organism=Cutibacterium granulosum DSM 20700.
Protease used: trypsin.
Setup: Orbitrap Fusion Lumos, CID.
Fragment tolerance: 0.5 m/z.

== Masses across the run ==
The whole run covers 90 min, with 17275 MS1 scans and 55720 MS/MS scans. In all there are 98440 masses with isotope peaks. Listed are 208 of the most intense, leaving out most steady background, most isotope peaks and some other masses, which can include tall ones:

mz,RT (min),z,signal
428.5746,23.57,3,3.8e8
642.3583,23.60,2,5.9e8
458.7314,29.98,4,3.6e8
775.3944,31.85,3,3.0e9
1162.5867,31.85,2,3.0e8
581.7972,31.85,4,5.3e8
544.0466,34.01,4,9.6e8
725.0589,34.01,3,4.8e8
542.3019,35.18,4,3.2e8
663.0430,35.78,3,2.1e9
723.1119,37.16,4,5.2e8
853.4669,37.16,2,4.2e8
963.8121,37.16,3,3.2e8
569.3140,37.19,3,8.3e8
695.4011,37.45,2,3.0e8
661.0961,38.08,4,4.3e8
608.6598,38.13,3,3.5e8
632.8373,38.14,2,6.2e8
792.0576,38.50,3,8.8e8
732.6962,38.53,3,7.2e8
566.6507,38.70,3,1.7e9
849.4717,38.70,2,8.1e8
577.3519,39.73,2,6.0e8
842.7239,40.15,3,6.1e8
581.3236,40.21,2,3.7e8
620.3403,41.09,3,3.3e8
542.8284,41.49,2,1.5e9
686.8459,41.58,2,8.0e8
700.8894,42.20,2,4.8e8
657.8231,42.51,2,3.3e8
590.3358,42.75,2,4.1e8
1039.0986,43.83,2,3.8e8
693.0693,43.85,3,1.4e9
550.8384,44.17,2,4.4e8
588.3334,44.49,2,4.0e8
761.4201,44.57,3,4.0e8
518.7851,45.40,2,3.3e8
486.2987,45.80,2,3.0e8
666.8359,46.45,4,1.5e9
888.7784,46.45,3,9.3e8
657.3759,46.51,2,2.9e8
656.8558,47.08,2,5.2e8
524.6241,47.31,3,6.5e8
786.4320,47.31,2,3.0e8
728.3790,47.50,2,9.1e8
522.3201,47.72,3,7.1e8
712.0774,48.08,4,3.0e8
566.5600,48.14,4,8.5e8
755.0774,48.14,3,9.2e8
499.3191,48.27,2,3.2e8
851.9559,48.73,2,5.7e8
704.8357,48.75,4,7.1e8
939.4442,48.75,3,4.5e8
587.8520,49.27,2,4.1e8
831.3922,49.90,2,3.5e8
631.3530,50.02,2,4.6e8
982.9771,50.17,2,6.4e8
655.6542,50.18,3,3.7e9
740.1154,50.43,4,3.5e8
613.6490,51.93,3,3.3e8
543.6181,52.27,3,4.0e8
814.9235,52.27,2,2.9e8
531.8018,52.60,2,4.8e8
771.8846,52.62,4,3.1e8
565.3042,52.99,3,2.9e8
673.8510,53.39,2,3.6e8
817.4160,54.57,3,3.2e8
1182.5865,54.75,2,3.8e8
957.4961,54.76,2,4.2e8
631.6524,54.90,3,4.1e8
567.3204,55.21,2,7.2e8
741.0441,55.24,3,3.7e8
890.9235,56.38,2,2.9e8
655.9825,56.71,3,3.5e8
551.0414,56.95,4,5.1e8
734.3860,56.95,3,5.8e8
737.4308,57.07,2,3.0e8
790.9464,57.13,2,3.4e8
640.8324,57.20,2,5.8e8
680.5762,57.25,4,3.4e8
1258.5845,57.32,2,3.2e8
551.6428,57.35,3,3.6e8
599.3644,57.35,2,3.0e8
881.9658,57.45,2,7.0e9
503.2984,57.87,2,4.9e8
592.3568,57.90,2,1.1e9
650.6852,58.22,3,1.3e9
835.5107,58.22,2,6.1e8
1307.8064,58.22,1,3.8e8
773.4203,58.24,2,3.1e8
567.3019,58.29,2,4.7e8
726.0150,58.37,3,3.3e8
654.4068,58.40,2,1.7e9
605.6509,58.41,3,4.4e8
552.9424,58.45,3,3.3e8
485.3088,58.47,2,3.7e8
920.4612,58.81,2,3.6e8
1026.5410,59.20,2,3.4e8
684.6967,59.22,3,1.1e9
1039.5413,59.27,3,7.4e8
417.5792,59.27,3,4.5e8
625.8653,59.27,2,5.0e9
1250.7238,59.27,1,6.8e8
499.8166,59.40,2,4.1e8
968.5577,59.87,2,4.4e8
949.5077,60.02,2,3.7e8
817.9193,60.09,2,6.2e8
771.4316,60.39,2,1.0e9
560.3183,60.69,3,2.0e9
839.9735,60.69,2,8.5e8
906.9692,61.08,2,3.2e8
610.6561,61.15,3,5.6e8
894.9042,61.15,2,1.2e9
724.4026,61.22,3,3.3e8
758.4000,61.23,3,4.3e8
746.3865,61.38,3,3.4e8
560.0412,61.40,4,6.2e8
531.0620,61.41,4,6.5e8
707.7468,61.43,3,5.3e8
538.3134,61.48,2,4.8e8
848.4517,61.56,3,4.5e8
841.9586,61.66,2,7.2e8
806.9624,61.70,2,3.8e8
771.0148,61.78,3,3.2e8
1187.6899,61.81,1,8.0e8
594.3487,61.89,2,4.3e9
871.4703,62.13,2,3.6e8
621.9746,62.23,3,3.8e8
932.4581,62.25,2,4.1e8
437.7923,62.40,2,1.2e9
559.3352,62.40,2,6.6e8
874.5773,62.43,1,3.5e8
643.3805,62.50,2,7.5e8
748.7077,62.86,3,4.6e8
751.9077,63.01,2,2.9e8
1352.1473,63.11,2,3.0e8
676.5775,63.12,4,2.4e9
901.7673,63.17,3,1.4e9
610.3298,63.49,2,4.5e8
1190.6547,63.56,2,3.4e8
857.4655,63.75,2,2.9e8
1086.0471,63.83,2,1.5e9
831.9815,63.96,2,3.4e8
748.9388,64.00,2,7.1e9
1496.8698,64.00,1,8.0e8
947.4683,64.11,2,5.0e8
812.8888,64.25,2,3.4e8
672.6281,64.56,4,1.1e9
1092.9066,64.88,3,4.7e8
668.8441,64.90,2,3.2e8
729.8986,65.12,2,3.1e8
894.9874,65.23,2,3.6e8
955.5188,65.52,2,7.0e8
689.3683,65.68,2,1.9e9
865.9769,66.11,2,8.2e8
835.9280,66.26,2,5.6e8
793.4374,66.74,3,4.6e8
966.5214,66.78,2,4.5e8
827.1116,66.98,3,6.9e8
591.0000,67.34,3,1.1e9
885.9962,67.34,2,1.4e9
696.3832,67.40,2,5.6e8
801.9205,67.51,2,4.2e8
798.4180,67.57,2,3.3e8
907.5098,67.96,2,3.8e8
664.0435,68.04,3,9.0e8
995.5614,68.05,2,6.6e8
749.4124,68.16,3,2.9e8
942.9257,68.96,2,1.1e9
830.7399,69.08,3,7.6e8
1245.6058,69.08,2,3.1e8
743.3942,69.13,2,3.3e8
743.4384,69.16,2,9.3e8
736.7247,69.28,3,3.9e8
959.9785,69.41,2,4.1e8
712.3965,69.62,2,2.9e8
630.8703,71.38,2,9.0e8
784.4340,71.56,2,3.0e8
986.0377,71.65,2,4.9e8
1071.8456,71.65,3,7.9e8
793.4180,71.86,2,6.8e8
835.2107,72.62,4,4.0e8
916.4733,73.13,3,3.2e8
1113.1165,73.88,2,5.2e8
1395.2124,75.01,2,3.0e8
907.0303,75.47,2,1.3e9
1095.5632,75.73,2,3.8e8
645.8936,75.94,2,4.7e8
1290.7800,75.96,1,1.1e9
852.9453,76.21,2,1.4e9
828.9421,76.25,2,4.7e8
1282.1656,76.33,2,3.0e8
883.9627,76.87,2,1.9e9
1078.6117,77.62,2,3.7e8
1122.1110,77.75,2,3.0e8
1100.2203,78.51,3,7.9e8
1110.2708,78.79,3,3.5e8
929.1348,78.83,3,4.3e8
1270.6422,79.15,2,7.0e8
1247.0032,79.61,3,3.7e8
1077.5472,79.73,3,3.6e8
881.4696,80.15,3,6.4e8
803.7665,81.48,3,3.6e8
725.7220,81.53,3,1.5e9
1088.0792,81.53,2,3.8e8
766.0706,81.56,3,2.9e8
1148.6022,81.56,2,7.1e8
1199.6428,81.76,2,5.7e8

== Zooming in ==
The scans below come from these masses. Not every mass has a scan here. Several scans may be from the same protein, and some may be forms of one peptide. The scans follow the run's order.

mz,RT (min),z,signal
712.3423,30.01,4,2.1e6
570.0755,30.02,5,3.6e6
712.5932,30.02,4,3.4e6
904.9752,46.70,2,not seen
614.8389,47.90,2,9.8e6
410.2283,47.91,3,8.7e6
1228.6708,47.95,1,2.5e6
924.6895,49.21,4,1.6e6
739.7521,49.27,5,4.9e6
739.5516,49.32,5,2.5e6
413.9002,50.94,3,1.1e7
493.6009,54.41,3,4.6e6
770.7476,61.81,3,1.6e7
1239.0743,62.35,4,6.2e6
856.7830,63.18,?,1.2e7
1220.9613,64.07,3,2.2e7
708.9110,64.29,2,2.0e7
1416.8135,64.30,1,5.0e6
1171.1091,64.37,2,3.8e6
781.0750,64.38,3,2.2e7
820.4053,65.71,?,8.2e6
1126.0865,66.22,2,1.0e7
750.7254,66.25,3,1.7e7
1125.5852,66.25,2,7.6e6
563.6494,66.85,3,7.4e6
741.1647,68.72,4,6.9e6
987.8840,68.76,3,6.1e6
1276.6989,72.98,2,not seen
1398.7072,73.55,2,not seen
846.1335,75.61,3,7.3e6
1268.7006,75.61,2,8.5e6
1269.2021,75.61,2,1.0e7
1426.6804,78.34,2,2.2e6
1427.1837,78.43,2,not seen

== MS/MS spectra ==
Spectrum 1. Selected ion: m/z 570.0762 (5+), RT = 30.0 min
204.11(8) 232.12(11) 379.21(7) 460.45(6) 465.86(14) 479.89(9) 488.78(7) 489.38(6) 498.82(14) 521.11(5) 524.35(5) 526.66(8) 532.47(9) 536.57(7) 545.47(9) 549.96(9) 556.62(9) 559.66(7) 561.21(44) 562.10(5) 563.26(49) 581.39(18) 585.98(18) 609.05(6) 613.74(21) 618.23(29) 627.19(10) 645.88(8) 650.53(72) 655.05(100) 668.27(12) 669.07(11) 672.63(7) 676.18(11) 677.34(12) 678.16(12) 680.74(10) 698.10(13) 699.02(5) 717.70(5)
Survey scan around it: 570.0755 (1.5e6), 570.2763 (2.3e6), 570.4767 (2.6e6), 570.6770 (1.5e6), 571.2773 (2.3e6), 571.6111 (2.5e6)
Call: C[+57.0215]AFEVAAHDQGAHVTYLGPSGSHIGHK
Assignment confidence: 90%
Protein: Ornithine carbamoyltransferase (L860_04515, A0A9X5R4B1)
Identified fragments: 204.11 [a2] | 232.12 [b2] | 379.21 [b3] | 488.78 [y10^2] | 532.47 [b15^3] | 545.47 [y11^2] | 677.34 [y13^2] | 678.16 [b6 or y6] | 698.10 [b13^2]

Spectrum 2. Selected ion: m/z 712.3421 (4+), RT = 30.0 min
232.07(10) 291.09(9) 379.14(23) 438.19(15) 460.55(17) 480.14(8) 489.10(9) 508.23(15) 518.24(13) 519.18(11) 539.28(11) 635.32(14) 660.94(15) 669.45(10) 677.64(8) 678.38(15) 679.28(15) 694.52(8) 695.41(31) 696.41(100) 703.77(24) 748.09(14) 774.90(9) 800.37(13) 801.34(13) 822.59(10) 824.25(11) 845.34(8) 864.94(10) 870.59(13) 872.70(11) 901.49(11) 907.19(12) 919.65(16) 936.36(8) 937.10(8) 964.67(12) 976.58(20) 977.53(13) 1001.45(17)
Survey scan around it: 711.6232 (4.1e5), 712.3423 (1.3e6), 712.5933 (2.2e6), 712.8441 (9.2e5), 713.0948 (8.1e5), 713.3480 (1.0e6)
The same neutral mass as scan 1, in a different charge state and at about the same time. Recurring here: scan 1's b2, b3 and y13^2.
Call: C[+57.0215]AFEVAAHDQGAHVTYLGPSGSHIGHK
Assignment confidence: 90%
Protein: Ornithine carbamoyltransferase (L860_04515, A0A9X5R4B1)
Identified fragments: 232.07 [b2] | 379.14 [b3] | 508.23 [b4] | 677.64 [y13^2] | 678.38 [y6] | 822.59 [y8 or y16-NH3^2] | 870.59 [b16-H2O^2] | 872.70 [y25^3] | 901.49 [y9-H2O] | 919.65 [y9] | 964.67 [b18^2] | 976.58 [y10] | 977.53 [y10 M+1] | 1001.45 [b9]

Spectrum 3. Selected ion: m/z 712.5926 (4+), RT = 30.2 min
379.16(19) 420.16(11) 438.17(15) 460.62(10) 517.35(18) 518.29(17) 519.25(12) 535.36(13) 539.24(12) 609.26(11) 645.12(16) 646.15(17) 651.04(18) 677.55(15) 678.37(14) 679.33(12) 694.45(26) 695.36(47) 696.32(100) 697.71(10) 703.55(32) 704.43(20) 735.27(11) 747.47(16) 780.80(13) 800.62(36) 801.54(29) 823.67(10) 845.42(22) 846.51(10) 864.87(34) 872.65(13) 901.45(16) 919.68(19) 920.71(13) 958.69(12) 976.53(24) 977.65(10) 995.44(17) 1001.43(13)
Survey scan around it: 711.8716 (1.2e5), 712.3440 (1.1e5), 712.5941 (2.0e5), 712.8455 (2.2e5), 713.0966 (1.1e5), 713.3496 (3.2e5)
Call: C[+57.0215]AFEVAAHDQGAHVTYLGPSGSHIGHK as its M+1 isotope
Assignment confidence: 90%
Protein: Ornithine carbamoyltransferase (L860_04515, A0A9X5R4B1)
Identified fragments: 379.16 [b3] | 677.55 [y13^2] | 735.27 [y7] | 747.47 [b14^2 or y22^3] | 901.45 [y9-H2O] | 976.53 [y10] | 977.65 [y10 M+1] | 1001.43 [b9]

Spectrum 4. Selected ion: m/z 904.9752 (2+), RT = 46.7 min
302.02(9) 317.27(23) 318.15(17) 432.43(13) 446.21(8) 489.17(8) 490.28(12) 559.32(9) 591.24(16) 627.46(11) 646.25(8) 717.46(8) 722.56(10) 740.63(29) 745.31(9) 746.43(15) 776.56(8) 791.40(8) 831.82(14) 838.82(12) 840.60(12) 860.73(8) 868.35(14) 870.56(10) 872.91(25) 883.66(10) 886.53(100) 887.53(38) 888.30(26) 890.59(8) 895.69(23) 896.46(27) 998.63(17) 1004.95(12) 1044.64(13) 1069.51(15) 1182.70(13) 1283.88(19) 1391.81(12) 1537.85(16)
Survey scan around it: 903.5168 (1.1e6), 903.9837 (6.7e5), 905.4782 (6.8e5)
Call: LSEPVTLAQDSLHVGDK
Assignment confidence: 90%
Protein: Glyceraldehyde-3-phosphate dehydrogenase (H641_02147, U1FE67)
Identified fragments: 627.46 [b6] | 722.56 [b7-H2O] | 740.63 [b7 or y14^2] | 870.56 [y8] | 998.63 [y9] | 1069.51 [y10] | 1182.70 [y11] | 1283.88 [y12] | 1391.81 [b13]

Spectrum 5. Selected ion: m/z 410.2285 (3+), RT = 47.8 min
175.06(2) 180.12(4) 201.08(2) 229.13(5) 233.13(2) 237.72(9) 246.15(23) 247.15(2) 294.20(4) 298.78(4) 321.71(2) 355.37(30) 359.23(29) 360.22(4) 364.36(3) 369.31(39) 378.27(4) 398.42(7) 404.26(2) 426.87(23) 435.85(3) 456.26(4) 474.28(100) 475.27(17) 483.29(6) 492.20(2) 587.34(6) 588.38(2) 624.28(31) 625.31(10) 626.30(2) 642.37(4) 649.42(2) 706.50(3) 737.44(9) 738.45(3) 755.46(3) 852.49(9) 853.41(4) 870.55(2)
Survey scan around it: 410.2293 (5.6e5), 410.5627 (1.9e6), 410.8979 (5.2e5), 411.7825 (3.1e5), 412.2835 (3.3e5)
Call: EVHYLLDLAR
Assignment confidence: 99%
Protein: Ornithine carbamoyltransferase (L860_04515, A0A9X5R4B1)
Identified fragments: 180.12 [y3^2] | 201.08 [a2] | 237.72 [y4^2] | 246.15 [y2] | 294.20 [y5^2] | 359.23 [y3] | 360.22 [y3 M+1] | 369.31 [b6-H2O^2] | 378.27 [b6^2] | 404.26 [precursor-H2O^3] | 426.87 [b7-H2O^2] | 435.85 [b7^2] | 456.26 [y4-H2O] | 474.28 [y4] | 475.27 [y4 M+1] | 483.29 [b8-H2O^2] | 587.34 [y5] | 588.38 [y5 M+1] | 624.28 [b5-H2O] | 625.31 [b5-H2O M+1] | 642.37 [b5] | 737.44 [b6-H2O] | 738.45 [b6-H2O M+1] | 755.46 [b6] | 852.49 [b7-H2O] | 853.41 [b7-H2O M+1]

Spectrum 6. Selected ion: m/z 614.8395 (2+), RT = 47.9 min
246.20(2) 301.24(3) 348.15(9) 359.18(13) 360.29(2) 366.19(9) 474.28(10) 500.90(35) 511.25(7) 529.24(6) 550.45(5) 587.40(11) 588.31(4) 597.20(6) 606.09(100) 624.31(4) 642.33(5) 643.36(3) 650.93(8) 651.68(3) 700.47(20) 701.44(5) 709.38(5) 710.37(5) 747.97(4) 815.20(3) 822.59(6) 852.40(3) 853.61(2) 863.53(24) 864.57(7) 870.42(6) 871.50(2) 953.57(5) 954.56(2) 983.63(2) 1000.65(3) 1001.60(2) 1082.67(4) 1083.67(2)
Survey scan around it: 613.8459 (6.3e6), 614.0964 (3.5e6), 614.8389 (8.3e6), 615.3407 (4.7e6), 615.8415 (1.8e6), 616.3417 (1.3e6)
The same neutral mass as scan 5, in a different charge state and at about the same time. Shared peaks include scan 5's b5, y2, y3, y4 and y5.
Call: EVHYLLDLAR
Assignment confidence: 99%
Protein: Ornithine carbamoyltransferase (L860_04515, A0A9X5R4B1)
Identified fragments: 246.20 [y2] | 348.15 [b3-H2O] | 359.18 [y3] | 360.29 [y3 M+1] | 366.19 [b3] | 474.28 [y4] | 500.90 [y8^2] | 511.25 [b4-H2O] | 529.24 [b4] | 550.45 [y9^2] | 587.40 [y5] | 588.31 [y5 M+1] | 606.09 [precursor-H2O^2] | 624.31 [b5-H2O] | 642.33 [b5] | 700.47 [y6] | 701.44 [y6 M+1] | 852.40 [b7-H2O] | 863.53 [y7] | 864.57 [y7 M+1] | 870.42 [b7] | 871.50 [b7 M+1] | 1000.65 [y8] | 1001.60 [y8 M+1] | 1082.67 [y9-NH3] | 1083.67 [y9-NH3 M+1]

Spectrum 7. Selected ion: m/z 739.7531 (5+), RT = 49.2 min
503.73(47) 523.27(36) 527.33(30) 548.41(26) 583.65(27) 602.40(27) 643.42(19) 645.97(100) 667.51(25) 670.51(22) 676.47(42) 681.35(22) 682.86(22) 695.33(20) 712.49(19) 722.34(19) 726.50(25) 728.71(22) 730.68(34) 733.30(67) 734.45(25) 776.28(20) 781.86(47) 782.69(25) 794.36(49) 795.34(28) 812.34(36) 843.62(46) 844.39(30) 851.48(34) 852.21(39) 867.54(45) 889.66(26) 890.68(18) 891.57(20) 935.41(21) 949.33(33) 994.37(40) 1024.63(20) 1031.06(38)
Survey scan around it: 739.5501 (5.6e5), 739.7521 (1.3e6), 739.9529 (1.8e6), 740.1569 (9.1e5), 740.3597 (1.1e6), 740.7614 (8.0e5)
Call: VHLDDDVTEAANAFEGQSFGPGHHPLRDPHNWK as its M+1 isotope
Assignment confidence: 50%
Protein: Fructose-2,6-bisphosphatase (L860_00505, A0A9X5R4I2), if the peptide is right
Identified fragments: 548.41 [b10^2] | 676.47 [b13^2] | 681.35 [y5] | 695.33 [b6] | 781.86 [y20^3] | 794.36 [b7] | 795.34 [b7 M+1] | 935.41 [y7-NH3]

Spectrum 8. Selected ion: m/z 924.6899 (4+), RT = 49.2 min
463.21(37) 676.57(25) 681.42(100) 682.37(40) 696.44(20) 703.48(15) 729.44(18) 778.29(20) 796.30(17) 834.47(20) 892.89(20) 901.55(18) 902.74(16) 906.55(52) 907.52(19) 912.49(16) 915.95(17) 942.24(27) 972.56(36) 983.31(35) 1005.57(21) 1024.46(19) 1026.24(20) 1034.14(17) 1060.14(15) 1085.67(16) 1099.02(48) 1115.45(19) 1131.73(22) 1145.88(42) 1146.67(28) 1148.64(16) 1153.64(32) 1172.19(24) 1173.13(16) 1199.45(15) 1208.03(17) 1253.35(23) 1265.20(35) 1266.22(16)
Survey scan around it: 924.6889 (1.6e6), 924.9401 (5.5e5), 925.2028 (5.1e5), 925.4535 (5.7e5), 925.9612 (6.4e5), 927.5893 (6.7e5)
Call: VHLDDDVTEAANAFEGQSFGPGHHPLRDPHN[+0.9840]WK as its M+1 isotope
Assignment confidence: 55%
Other possibilities: VHLDDDVTEAANAFEGQSFGPGHHPLRDPHNWK as its M+2 isotope - 30%
Either deamidation, or the instrument picked a heavier isotope.
Protein: Fructose-2,6-bisphosphatase (L860_00505, A0A9X5R4I2)
Identified fragments (top candidate): 676.57 [b13^2] | 796.30 [y13^2] | 942.24 [y16^2] | 1024.46 [b9] | 1099.02 [y19^2] | 1153.64 [y31^3] | 1208.03 [y21^2] | 1265.20 [y22^2]

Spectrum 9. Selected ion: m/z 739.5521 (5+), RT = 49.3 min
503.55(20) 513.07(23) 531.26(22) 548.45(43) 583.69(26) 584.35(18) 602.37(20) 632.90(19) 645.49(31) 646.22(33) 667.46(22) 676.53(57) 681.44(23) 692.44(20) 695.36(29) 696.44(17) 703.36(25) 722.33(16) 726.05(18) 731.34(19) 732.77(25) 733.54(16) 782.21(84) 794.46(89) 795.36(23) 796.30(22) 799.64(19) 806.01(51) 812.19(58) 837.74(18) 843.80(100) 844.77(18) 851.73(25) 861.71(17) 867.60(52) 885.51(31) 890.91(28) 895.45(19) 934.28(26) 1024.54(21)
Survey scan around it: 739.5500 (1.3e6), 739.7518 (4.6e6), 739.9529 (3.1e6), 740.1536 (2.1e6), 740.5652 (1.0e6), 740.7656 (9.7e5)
Call: VHLDDDVTEAANAFEGQSFGPGHHPLRDPHNWK
Assignment confidence: 90%
Protein: Fructose-2,6-bisphosphatase (L860_00505, A0A9X5R4I2)
Identified fragments: 513.07 [b9^2] | 548.45 [b10^2] | 584.35 [y4] | 676.53 [b13^2] | 681.44 [y5] | 695.36 [b6] | 696.44 [b6 M+1] | 794.46 [b7] | 795.36 [b7 M+1] | 843.80 [y22^3] | 895.45 [b8] | 1024.54 [b9]

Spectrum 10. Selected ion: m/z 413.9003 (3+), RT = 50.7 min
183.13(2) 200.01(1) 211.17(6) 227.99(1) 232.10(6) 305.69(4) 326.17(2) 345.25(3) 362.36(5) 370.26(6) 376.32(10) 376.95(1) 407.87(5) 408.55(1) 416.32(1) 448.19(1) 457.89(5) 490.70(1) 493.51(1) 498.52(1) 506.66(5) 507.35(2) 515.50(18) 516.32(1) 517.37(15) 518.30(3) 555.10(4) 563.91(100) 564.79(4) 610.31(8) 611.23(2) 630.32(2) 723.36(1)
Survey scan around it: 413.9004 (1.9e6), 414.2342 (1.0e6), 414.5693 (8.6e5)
Call: IPDFHLTALGR
Assignment confidence: 99%
Protein: Fructose-2,6-bisphosphatase (L860_00505, A0A9X5R4I2)
Identified fragments: 183.13 [a2] | 211.17 [b2] | 232.10 [y2] | 326.17 [b3] | 345.25 [y3] | 362.36 [b6^2] | 376.32 [y10^3] | 407.87 [precursor-H2O^3] | 457.89 [y8^2] | 515.50 [y9^2] | 517.37 [y5] | 518.30 [y5 M+1] | 563.91 [y10^2] | 610.31 [b5] | 611.23 [b5 M+1] | 723.36 [b6]

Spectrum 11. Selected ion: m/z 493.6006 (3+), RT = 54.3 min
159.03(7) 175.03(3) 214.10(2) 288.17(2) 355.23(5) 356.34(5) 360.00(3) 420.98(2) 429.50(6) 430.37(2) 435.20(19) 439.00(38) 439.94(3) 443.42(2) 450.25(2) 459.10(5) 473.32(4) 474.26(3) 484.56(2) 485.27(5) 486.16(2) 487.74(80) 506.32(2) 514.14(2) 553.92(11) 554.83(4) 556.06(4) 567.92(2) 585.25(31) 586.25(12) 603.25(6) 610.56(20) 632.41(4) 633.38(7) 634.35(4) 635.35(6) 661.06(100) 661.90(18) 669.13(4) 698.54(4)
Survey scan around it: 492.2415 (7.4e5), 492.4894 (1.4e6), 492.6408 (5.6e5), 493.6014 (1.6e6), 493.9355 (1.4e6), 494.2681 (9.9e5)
Call: SATIDDLKEAFIR
Assignment confidence: 99%
Protein: Glyceraldehyde-3-phosphate dehydrogenase (H641_02147, U1FE67)
Identified fragments: 159.03 [b2] | 175.03 [y1] | 288.17 [y2] | 435.20 [y3] | 439.00 [y7^2] | 506.32 [y4] | 553.92 [y9^2] | 585.25 [b6-H2O] | 586.25 [b6-H2O M+1] | 603.25 [b6] | 610.56 [y10^2] | 635.35 [y5] | 661.06 [y11^2]

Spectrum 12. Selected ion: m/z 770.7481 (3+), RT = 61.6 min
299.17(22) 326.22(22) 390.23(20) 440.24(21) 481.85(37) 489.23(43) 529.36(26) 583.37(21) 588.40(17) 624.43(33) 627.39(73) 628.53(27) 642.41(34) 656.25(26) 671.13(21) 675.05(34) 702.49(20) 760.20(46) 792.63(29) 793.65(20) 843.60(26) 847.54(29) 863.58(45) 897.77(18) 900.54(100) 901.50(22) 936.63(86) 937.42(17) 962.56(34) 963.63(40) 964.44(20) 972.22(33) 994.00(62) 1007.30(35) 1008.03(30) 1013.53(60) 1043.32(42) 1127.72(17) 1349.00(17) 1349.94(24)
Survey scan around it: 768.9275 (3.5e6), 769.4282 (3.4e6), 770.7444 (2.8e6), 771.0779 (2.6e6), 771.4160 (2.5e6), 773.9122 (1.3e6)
Call: LLVNPVRPSWGEPYVDIAER
Assignment confidence: 90%
Protein: Fructose-2,6-bisphosphatase (L860_00505, A0A9X5R4I2)
Identified fragments: 326.22 [b3] | 440.24 [b4] | 481.85 [y8^2] | 489.23 [b9^2] | 624.43 [y16^3] | 675.05 [b12^2] | 702.49 [y6] | 760.20 [y13^2] | 792.63 [b7] | 847.54 [y7-H2O] | 962.56 [y8]

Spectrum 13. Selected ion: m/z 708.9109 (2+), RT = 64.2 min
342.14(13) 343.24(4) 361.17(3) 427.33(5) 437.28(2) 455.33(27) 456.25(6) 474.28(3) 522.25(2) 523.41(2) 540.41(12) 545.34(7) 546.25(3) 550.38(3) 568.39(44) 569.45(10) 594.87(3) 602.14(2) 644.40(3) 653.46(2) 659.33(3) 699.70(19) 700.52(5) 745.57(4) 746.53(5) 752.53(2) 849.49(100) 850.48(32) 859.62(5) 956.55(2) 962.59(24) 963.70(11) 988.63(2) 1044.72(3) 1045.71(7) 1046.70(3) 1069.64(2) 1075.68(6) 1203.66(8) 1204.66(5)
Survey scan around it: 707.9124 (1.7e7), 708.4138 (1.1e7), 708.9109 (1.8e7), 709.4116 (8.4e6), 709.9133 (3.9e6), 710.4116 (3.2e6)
Call: IDILLPYQINSK
Assignment confidence: 99%
Protein: Ornithine carbamoyltransferase (L860_04515, A0A9X5R4B1)
Identified fragments: 342.14 [b3] | 427.33 [a4] | 437.28 [b4-H2O] | 455.33 [b4] | 456.25 [b4 M+1] | 540.41 [a5] | 550.38 [b5-H2O] | 568.39 [b5] | 569.45 [b5 M+1] | 594.87 [y10^2] | 699.70 [precursor-H2O^2] | 752.53 [y6] | 849.49 [y7] | 850.48 [y7 M+1] | 956.55 [b8] | 962.59 [y8] | 963.70 [y8 M+1] | 1069.64 [b9] | 1075.68 [y9]

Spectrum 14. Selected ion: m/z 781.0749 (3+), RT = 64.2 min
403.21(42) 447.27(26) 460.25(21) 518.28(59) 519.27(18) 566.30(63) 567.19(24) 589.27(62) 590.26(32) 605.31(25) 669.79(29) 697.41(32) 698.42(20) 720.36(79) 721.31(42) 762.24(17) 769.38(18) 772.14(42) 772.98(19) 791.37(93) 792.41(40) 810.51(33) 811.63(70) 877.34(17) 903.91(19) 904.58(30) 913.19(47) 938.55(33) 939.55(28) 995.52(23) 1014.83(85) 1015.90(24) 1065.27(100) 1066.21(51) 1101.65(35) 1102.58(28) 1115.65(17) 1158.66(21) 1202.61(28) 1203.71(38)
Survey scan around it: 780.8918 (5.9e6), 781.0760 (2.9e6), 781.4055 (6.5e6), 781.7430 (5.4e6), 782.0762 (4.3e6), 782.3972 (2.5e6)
Call: IVTPDSLRPTDEILAMAADNAK
Assignment confidence: 90%
Protein: Ornithine carbamoyltransferase (L860_04515, A0A9X5R4B1)
Identified fragments: 447.27 [y4] | 518.28 [y5] | 519.27 [y5 M+1] | 589.27 [y6] | 590.26 [y6 M+1] | 720.36 [y7] | 721.31 [y7 M+1] | 791.37 [y8] | 792.41 [y8 M+1] | 811.63 [b15^2] | 877.34 [b16^2] | 904.58 [y9] | 1014.83 [y19^2] | 1065.27 [y20^2]

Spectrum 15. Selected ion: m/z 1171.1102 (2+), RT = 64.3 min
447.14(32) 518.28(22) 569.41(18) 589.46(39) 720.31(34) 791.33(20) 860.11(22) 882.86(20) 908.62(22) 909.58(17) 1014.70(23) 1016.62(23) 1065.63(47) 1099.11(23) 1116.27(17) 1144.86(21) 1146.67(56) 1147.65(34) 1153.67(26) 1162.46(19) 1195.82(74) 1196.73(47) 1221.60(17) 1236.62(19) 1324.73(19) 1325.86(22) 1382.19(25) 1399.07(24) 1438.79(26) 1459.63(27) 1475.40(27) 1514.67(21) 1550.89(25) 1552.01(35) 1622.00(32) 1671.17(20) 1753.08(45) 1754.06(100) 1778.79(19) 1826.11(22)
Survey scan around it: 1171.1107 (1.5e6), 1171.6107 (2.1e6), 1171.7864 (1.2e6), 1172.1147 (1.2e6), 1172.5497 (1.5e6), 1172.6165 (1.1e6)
The same neutral mass as scan 14, in a different charge state and at about the same time. Recurring here: that scan's y4, y5, y6, y7, y8 and y19^2.
Call: IVTPDSLRPTDEILAMAADNAK
Assignment confidence: 90%
Protein: Ornithine carbamoyltransferase (L860_04515, A0A9X5R4B1)
Identified fragments: 447.14 [y4] | 518.28 [y5] | 589.46 [y6] | 720.31 [y7] | 791.33 [y8] | 882.86 [b8] | 908.62 [y17^2] | 1014.70 [y19^2] | 1146.67 [y11] | 1147.65 [y11 M+1] | 1162.46 [precursor-H2O^2] | 1195.82 [b11] | 1196.73 [b11 M+1] | 1324.73 [b12] | 1459.63 [y14] | 1550.89 [b14] | 1622.00 [b15] | 1753.08 [b16]

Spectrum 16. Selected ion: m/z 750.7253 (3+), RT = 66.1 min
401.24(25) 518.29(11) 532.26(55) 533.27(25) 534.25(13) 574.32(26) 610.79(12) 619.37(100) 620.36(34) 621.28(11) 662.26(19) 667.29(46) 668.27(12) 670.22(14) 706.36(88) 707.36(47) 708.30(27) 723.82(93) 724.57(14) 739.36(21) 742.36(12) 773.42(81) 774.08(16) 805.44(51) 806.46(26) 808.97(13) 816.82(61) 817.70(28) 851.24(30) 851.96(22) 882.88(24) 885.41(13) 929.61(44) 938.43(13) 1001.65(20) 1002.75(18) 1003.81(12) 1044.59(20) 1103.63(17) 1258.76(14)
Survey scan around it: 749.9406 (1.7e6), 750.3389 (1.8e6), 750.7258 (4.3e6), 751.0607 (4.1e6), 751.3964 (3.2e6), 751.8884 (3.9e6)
Call: AAEYFAERPLALLVSSPMER
Assignment confidence: 90%
Protein: Fructose-2,6-bisphosphatase (L860_00505, A0A9X5R4I2)
Identified fragments: 518.29 [b9^2] | 532.26 [y4] | 533.27 [y4 M+1] | 610.79 [b11^2] | 619.37 [y5] | 620.36 [y5 M+1] | 667.29 [b12^2] | 706.36 [y6] | 707.36 [y6 M+1] | 723.82 [b13^2] | 773.42 [b14^2] | 805.44 [y7] | 806.46 [y7 M+1] | 816.82 [b15^2] | 851.24 [b16-H2O^2] | 938.43 [b8]

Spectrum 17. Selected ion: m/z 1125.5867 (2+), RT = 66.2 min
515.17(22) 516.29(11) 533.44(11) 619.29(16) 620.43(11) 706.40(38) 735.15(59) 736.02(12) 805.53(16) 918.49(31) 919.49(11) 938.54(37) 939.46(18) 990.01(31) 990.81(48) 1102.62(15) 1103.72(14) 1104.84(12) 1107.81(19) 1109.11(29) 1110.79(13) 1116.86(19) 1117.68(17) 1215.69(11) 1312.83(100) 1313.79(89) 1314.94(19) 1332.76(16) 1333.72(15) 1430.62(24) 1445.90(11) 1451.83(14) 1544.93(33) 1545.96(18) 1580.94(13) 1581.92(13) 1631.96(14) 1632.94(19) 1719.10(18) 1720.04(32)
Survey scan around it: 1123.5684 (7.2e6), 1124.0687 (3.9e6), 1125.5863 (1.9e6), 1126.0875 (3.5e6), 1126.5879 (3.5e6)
The same neutral mass as scan 16, in a different charge state and at about the same time. The peaks in common include scan 16's b8, y5, y6 and y7.
Call: AAEYFAERPLALLVSSPMER
Assignment confidence: 99%
Protein: Fructose-2,6-bisphosphatase (L860_00505, A0A9X5R4I2)
Identified fragments: 619.29 [y5] | 706.40 [y6] | 735.15 [y13^2] | 805.53 [y7] | 918.49 [y8] | 919.49 [y8 M+1] | 938.54 [b8] | 939.46 [b8 M+1] | 990.01 [y17^2] | 1102.62 [y10] | 1116.86 [precursor-H2O^2] | 1215.69 [y11] | 1312.83 [y12] | 1313.79 [y12 M+1] | 1332.76 [b12] | 1333.72 [b12 M+1] | 1445.90 [b13] | 1451.83 [y13-NH3] | 1544.93 [b14] | 1545.96 [b14 M+1] | 1580.94 [y14-NH3] | 1581.92 [y14-NH3 M+1] | 1631.96 [b15] | 1719.10 [b16]

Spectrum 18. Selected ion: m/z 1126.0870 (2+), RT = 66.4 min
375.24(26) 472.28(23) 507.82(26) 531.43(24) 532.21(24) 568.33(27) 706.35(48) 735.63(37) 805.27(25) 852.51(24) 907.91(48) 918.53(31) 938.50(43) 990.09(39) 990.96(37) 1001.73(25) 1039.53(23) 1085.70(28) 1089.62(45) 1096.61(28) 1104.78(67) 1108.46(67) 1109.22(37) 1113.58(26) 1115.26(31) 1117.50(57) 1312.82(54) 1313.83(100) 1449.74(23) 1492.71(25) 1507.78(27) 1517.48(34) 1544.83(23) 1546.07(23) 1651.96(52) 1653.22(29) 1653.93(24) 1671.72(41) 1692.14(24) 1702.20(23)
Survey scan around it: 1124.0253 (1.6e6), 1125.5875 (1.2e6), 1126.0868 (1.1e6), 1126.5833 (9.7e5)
Call: AAEYFAERPLALLVSSPMER as its M+1 isotope
Assignment confidence: 90%
Protein: Fructose-2,6-bisphosphatase (L860_00505, A0A9X5R4I2)
Identified fragments: 706.35 [y6] | 805.27 [y7] | 918.53 [y8] | 938.50 [b8] | 990.09 [y17^2] | 1085.70 [y10-NH3] | 1117.50 [precursor-NH3^2] | 1312.82 [y12] | 1544.83 [b14]

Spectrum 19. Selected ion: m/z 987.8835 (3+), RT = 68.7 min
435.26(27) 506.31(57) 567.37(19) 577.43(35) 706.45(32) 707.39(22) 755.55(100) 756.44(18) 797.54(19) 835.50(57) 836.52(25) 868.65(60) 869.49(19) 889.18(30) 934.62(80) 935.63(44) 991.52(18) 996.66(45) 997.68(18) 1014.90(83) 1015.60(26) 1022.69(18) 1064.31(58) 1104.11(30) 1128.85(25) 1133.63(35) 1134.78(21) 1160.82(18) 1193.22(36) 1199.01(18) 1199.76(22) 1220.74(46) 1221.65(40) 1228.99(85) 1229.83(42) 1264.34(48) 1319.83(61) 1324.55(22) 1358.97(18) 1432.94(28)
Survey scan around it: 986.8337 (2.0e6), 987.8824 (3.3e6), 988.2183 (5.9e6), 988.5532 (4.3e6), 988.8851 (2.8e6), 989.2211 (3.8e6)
Call: AILHAAEEVGPAGEALIVSHQLPIWIAR
Assignment confidence: 99%
Protein: Fructose-2,6-bisphosphatase (L860_00505, A0A9X5R4I2)
Identified fragments: 435.26 [b4] | 506.31 [b5] | 567.37 [y9^2] | 577.43 [b6] | 706.45 [b7] | 755.55 [y6] | 756.44 [y6 M+1] | 835.50 [b8] | 836.52 [b8 M+1] | 868.65 [y7] | 869.49 [y7 M+1] | 889.18 [y25^3] | 934.62 [b9] | 935.63 [b9 M+1] | 991.52 [b10] | 996.66 [y8] | 997.68 [y8 M+1] | 1014.90 [y19^2] | 1064.31 [y20^2] | 1104.11 [b22^2] | 1128.85 [y21^2] | 1133.63 [y9] | 1134.78 [y9 M+1] | 1193.22 [y22^2] | 1220.74 [y10] | 1221.65 [y10 M+1] | 1228.99 [y23^2] | 1264.34 [y24^2] | 1319.83 [y11] | 1358.97 [b26^2] | 1432.94 [y12]

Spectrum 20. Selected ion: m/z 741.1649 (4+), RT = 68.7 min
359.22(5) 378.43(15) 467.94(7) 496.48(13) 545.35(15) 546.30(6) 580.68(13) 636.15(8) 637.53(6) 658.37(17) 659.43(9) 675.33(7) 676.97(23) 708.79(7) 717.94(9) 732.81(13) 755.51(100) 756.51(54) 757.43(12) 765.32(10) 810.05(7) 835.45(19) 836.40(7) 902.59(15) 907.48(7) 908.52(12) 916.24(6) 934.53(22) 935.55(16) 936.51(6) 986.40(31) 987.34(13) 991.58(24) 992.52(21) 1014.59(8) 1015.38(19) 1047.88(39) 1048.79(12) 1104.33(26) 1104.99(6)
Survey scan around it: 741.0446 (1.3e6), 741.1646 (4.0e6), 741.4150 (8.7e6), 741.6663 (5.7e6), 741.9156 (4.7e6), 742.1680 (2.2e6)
Same neutral mass as scan 19, in a different charge state and at about the same time. Shared peaks include that scan's b8, b9, b10, b22^2, y6 and y19^2.
Call: AILHAAEEVGPAGEALIVSHQLPIWIAR
Assignment confidence: 90%
Protein: Fructose-2,6-bisphosphatase (L860_00505, A0A9X5R4I2)
Identified fragments: 359.22 [y3] | 378.43 [y6^2] | 467.94 [b9^2] | 496.48 [b10^2] | 545.35 [y4] | 546.30 [y4 M+1] | 580.68 [b12^2] | 658.37 [y5] | 659.43 [y5 M+1] | 676.97 [y19^3] | 708.79 [b15^2] | 755.51 [y6] | 756.51 [y6 M+1] | 765.32 [b16^2] | 835.45 [b8] | 836.40 [b8 M+1] | 934.53 [b9] | 935.55 [b9 M+1] | 986.40 [y18^2] | 991.58 [b10] | 1014.59 [y19^2] | 1047.88 [b21^2] | 1104.33 [b22^2]

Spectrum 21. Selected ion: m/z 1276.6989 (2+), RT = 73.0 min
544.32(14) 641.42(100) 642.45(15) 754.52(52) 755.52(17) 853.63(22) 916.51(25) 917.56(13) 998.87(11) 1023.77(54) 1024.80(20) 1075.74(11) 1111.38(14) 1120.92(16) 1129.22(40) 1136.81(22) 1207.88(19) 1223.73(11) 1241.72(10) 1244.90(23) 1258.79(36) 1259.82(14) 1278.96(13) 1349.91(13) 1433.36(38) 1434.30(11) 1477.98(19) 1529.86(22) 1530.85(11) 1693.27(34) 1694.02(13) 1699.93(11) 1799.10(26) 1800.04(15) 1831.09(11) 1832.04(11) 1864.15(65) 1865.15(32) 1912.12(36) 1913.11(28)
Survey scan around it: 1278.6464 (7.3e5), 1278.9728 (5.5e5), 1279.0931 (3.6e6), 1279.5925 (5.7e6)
Call: SAAVNM[+15.9949]VPTSTGAAAAIGLVIPQLAGR
Assignment confidence: 90%
Protein: Glyceraldehyde-3-phosphate dehydrogenase (H641_02147, U1FE67)
Identified fragments: 544.32 [y5] | 641.42 [y6] | 642.45 [y6 M+1] | 754.52 [y7] | 755.52 [y7 M+1] | 853.63 [y8] | 1023.77 [y10] | 1024.80 [y10 M+1] | 1075.74 [b11] | 1136.81 [y11] | 1207.88 [y12] | 1278.96 [y13] | 1349.91 [y14] | 1477.98 [y16] | 1529.86 [b17] | 1530.85 [b17 M+1] | 1699.93 [b19] | 1799.10 [b20] | 1800.04 [b20 M+1] | 1864.15 [y20] | 1865.15 [y20 M+1] | 1912.12 [b21] | 1913.11 [b21 M+1]

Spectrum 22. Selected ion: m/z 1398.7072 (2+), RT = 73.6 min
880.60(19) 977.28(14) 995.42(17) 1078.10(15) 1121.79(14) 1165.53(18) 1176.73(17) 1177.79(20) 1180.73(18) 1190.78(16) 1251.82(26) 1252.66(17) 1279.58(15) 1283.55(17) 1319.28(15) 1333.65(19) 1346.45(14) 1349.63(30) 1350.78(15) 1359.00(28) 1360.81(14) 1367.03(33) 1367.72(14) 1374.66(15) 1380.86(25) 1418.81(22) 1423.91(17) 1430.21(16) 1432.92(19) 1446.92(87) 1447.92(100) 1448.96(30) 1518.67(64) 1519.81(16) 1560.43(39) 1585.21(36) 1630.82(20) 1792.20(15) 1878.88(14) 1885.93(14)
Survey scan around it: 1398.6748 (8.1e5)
Call: VISAASC[+57.0215]TTNC[+57.0215]LAPVASVLN[+0.9840]NTFGISK
Assignment confidence: 40%
Other possibilities: VISAASC[+57.0215]TTNC[+57.0215]LAPVASVLNN[+0.9840]TFGISK - 35%
The peaks do not settle the modification site.
Protein: Glyceraldehyde-3-phosphate dehydrogenase (H641_02147, U1FE67), if the peptide is right
Identified fragments (top candidate): 1165.53 [b11] | 1180.73 [y11] | 1251.82 [y12] | 1252.66 [y12 M+1] | 1349.63 [b13] | 1418.81 [a14] | 1446.92 [b14] | 1447.92 [y14] | 1448.96 [y14 M+1] | 1518.67 [y15] | 1519.81 [y15 M+1] | 1792.20 [y17]

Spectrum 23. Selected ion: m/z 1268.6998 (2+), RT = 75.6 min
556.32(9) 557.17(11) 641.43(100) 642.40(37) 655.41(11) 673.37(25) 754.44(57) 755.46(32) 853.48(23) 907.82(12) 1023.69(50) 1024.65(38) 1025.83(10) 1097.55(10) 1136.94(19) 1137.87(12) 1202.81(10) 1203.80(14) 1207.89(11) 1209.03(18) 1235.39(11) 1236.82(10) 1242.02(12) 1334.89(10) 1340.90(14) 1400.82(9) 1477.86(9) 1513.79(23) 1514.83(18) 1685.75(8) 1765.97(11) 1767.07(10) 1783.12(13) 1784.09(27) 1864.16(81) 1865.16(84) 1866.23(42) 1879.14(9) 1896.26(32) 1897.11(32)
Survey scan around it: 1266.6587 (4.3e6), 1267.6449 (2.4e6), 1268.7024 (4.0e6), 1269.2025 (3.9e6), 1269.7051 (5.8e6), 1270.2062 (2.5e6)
Against scan 21, this peptide measures about 16.00 Da lighter. Shared peaks include scan 21's y6, y7, y10, y11, y12, y16 and y20. Moved by the same mass: scan 21's b17 to 1513.79, b20 to 1783.12, b21 to 1896.26.
Call: SAAVNMVPTSTGAAAAIGLVIPQLAGR
Assignment confidence: 90%
Protein: Glyceraldehyde-3-phosphate dehydrogenase (H641_02147, U1FE67)
Identified fragments: 556.32 [b6-H2O] | 557.17 [b6-NH3] | 641.43 [y6] | 642.40 [y6 M+1] | 655.41 [b7-H2O] | 673.37 [b7] | 754.44 [y7] | 755.46 [y7 M+1] | 853.48 [y8 or b9-H2O] | 1023.69 [y10] | 1024.65 [y10 M+1] | 1136.94 [y11] | 1137.87 [y11 M+1] | 1207.89 [y12] | 1400.82 [b16] | 1477.86 [y16] | 1513.79 [b17] | 1514.83 [b17 M+1] | 1765.97 [b20-NH3] | 1783.12 [b20] | 1864.16 [y20] | 1865.16 [y20 M+1] | 1879.14 [b21-NH3] | 1896.26 [b21] | 1897.11 [b21 M+1]

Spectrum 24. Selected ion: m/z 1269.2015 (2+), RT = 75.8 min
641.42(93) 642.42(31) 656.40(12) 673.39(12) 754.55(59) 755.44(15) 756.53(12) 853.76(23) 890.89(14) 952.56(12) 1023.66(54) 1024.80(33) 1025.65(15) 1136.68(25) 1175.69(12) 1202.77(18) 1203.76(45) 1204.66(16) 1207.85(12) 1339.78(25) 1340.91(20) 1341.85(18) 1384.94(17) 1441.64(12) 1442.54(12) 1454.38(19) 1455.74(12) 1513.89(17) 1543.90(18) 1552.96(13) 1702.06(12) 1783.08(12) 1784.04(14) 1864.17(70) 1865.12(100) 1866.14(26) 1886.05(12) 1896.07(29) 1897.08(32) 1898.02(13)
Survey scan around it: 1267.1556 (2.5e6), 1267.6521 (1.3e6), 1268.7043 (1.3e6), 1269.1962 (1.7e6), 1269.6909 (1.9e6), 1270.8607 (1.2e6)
Call: SAAVNMVPTSTGAAAAIGLVIPQLAGR as its M+1 isotope
Assignment confidence: 90%
Protein: Glyceraldehyde-3-phosphate dehydrogenase (H641_02147, U1FE67)
Identified fragments: 641.42 [y6] | 642.42 [y6 M+1] | 656.40 [b7-NH3] | 673.39 [b7] | 754.55 [y7] | 755.44 [y7 M+1] | 853.76 [y8] | 1023.66 [y10] | 1024.80 [y10 M+1] | 1136.68 [y11] | 1207.85 [y12] | 1513.89 [b17] | 1783.08 [b20] | 1784.04 [b20 M+1] | 1864.17 [y20] | 1865.12 [y20 M+1] | 1896.07 [b21] | 1897.08 [b21 M+1]

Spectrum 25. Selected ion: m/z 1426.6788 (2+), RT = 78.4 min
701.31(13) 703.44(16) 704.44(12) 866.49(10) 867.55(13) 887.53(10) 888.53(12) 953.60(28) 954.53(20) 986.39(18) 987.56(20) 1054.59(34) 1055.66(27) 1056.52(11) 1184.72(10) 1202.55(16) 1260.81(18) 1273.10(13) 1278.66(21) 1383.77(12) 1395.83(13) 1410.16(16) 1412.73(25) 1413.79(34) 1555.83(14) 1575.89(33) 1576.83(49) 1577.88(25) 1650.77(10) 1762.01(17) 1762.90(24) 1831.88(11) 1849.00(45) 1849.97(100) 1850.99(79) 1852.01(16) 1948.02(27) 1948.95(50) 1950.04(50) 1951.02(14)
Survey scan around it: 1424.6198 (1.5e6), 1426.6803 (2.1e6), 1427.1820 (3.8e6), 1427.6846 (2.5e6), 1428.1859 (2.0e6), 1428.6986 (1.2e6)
Call: SIQGDFASVVSWYDNETSYSSQLLR
Assignment confidence: 90%
Protein: Glyceraldehyde-3-phosphate dehydrogenase (H641_02147, U1FE67)
Identified fragments: 701.31 [b7-H2O] | 703.44 [y6] | 866.49 [y7] | 887.53 [b9-H2O] | 888.53 [b9-NH3] | 953.60 [y8] | 954.53 [y8 M+1] | 986.39 [b10-H2O] | 987.56 [b10-NH3] | 1054.59 [y9] | 1055.66 [y9 M+1] | 1260.81 [b12-NH3] | 1395.83 [y12-NH3] | 1412.73 [y12] | 1555.83 [b14] | 1575.89 [y13] | 1762.01 [y14] | 1831.88 [y15-NH3] | 1849.00 [y15] | 1948.02 [y16]

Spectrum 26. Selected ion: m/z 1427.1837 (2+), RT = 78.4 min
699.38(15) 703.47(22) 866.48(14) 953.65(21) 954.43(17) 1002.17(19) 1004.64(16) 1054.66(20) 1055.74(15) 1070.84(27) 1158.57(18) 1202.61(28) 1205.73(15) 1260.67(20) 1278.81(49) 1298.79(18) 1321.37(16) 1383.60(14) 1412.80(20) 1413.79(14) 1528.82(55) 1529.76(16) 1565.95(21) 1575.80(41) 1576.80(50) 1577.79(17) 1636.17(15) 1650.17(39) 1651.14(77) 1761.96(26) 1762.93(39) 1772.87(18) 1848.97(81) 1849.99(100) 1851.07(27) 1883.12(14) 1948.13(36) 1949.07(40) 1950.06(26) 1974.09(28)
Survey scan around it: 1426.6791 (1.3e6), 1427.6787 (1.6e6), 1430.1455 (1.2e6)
Call: SIQGDFASVVSWYDNETSYSSQLLR as its M+1 isotope
Assignment confidence: 50%
Other possibilities: SIQGDFASVVSWYDN[+0.9840]ETSYSSQLLR - 40%
Either deamidation, or the instrument picked a heavier isotope.
Protein: Glyceraldehyde-3-phosphate dehydrogenase (H641_02147, U1FE67)
Identified fragments (top candidate): 703.47 [y6] | 866.48 [y7] | 953.65 [y8] | 1004.64 [b10] | 1054.66 [y9] | 1055.74 [y9 M+1] | 1260.67 [b12-NH3] | 1383.60 [y24^2] | 1412.80 [y12] | 1413.79 [y12 M+1] | 1575.80 [y13] | 1576.80 [y13 M+1] | 1761.96 [y14] | 1848.97 [y15] | 1849.99 [y15 M+1] | 1948.13 [y16] | 1949.07 [y16 M+1]

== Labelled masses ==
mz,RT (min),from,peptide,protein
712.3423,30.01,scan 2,C[+57.0215]AFEVAAHDQGAHVTYLGPSGSHIGHK,Ornithine carbamoyltransferase (A0A9X5R4B1)
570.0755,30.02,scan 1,C[+57.0215]AFEVAAHDQGAHVTYLGPSGSHIGHK,Ornithine carbamoyltransferase (A0A9X5R4B1)
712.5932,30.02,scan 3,C[+57.0215]AFEVAAHDQGAHVTYLGPSGSHIGHK as its M+1 isotope,Ornithine carbamoyltransferase (A0A9X5R4B1)
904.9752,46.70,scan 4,LSEPVTLAQDSLHVGDK,Glyceraldehyde-3-phosphate dehydrogenase (U1FE67)
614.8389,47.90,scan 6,EVHYLLDLAR,Ornithine carbamoyltransferase (A0A9X5R4B1)
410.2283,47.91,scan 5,EVHYLLDLAR,Ornithine carbamoyltransferase (A0A9X5R4B1)
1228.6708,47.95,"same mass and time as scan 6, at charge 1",EVHYLLDLAR,Ornithine carbamoyltransferase (A0A9X5R4B1)
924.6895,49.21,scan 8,VHLDDDVTEAANAFEGQSFGPGHHPLRDPHN[+0.9840]WK as its M+1 isotope (uncertain),"Fructose-2,6-bisphosphatase (A0A9X5R4I2)"
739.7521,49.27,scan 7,VHLDDDVTEAANAFEGQSFGPGHHPLRDPHNWK as its M+1 isotope (uncertain),"Fructose-2,6-bisphosphatase (A0A9X5R4I2), if the peptide is right"
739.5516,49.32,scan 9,VHLDDDVTEAANAFEGQSFGPGHHPLRDPHNWK,"Fructose-2,6-bisphosphatase (A0A9X5R4I2)"
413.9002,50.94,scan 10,IPDFHLTALGR,"Fructose-2,6-bisphosphatase (A0A9X5R4I2)"
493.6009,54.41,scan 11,SATIDDLKEAFIR,Glyceraldehyde-3-phosphate dehydrogenase (U1FE67)
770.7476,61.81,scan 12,LLVNPVRPSWGEPYVDIAER,"Fructose-2,6-bisphosphatase (A0A9X5R4I2)"
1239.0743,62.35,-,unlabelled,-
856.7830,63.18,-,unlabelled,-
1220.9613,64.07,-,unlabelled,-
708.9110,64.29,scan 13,IDILLPYQINSK,Ornithine carbamoyltransferase (A0A9X5R4B1)
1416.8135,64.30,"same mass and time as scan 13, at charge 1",IDILLPYQINSK,Ornithine carbamoyltransferase (A0A9X5R4B1)
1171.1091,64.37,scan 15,IVTPDSLRPTDEILAMAADNAK,Ornithine carbamoyltransferase (A0A9X5R4B1)
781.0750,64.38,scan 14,IVTPDSLRPTDEILAMAADNAK,Ornithine carbamoyltransferase (A0A9X5R4B1)
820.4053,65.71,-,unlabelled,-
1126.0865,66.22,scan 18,AAEYFAERPLALLVSSPMER as its M+1 isotope,"Fructose-2,6-bisphosphatase (A0A9X5R4I2)"
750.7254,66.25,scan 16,AAEYFAERPLALLVSSPMER,"Fructose-2,6-bisphosphatase (A0A9X5R4I2)"
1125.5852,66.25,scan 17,AAEYFAERPLALLVSSPMER,"Fructose-2,6-bisphosphatase (A0A9X5R4I2)"
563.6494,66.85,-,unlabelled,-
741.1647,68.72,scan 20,AILHAAEEVGPAGEALIVSHQLPIWIAR,"Fructose-2,6-bisphosphatase (A0A9X5R4I2)"
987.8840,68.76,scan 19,AILHAAEEVGPAGEALIVSHQLPIWIAR,"Fructose-2,6-bisphosphatase (A0A9X5R4I2)"
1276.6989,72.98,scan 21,SAAVNM[+15.9949]VPTSTGAAAAIGLVIPQLAGR,Glyceraldehyde-3-phosphate dehydrogenase (U1FE67)
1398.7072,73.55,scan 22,VISAASC[+57.0215]TTNC[+57.0215]LAPVASVLN[+0.9840]NTFGISK (only a guess),"Glyceraldehyde-3-phosphate dehydrogenase (U1FE67), if the peptide is right"
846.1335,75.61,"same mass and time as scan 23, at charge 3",SAAVNMVPTSTGAAAAIGLVIPQLAGR,Glyceraldehyde-3-phosphate dehydrogenase (U1FE67)
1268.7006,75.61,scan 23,SAAVNMVPTSTGAAAAIGLVIPQLAGR,Glyceraldehyde-3-phosphate dehydrogenase (U1FE67)
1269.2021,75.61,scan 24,SAAVNMVPTSTGAAAAIGLVIPQLAGR as its M+1 isotope,Glyceraldehyde-3-phosphate dehydrogenase (U1FE67)
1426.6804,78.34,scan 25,SIQGDFASVVSWYDNETSYSSQLLR,Glyceraldehyde-3-phosphate dehydrogenase (U1FE67)
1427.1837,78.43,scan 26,SIQGDFASVVSWYDNETSYSSQLLR as its M+1 isotope (uncertain),Glyceraldehyde-3-phosphate dehydrogenase (U1FE67)

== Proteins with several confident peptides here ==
- Scans 1, 2, 3, 5, 6, 13, 14 and 15: 4 peptides of Ornithine carbamoyltransferase (L860_04515, A0A9X5R4B1). These scans cover residues 20-29, 62-88, 186-207 and 248-259 of its 334 residues.
- Scans 4, 11, 21, 23, 24, 25 and 26: 4 peptides of Glyceraldehyde-3-phosphate dehydrogenase (H641_02147, U1FE67). These scans cover residues 52-68, 197-223, 248-260 and 298-322 of its 331 residues. Scan 22 may belong here too.
- Scans 8, 9, 10, 12, 16, 17, 18, 19 and 20: 5 peptides of Fructose-2,6-bisphosphatase (L860_00505, A0A9X5R4I2). These scans cover residues 40-50, 56-75, 92-144 and 148-175 of its 240 residues. Scan 7 may belong here too.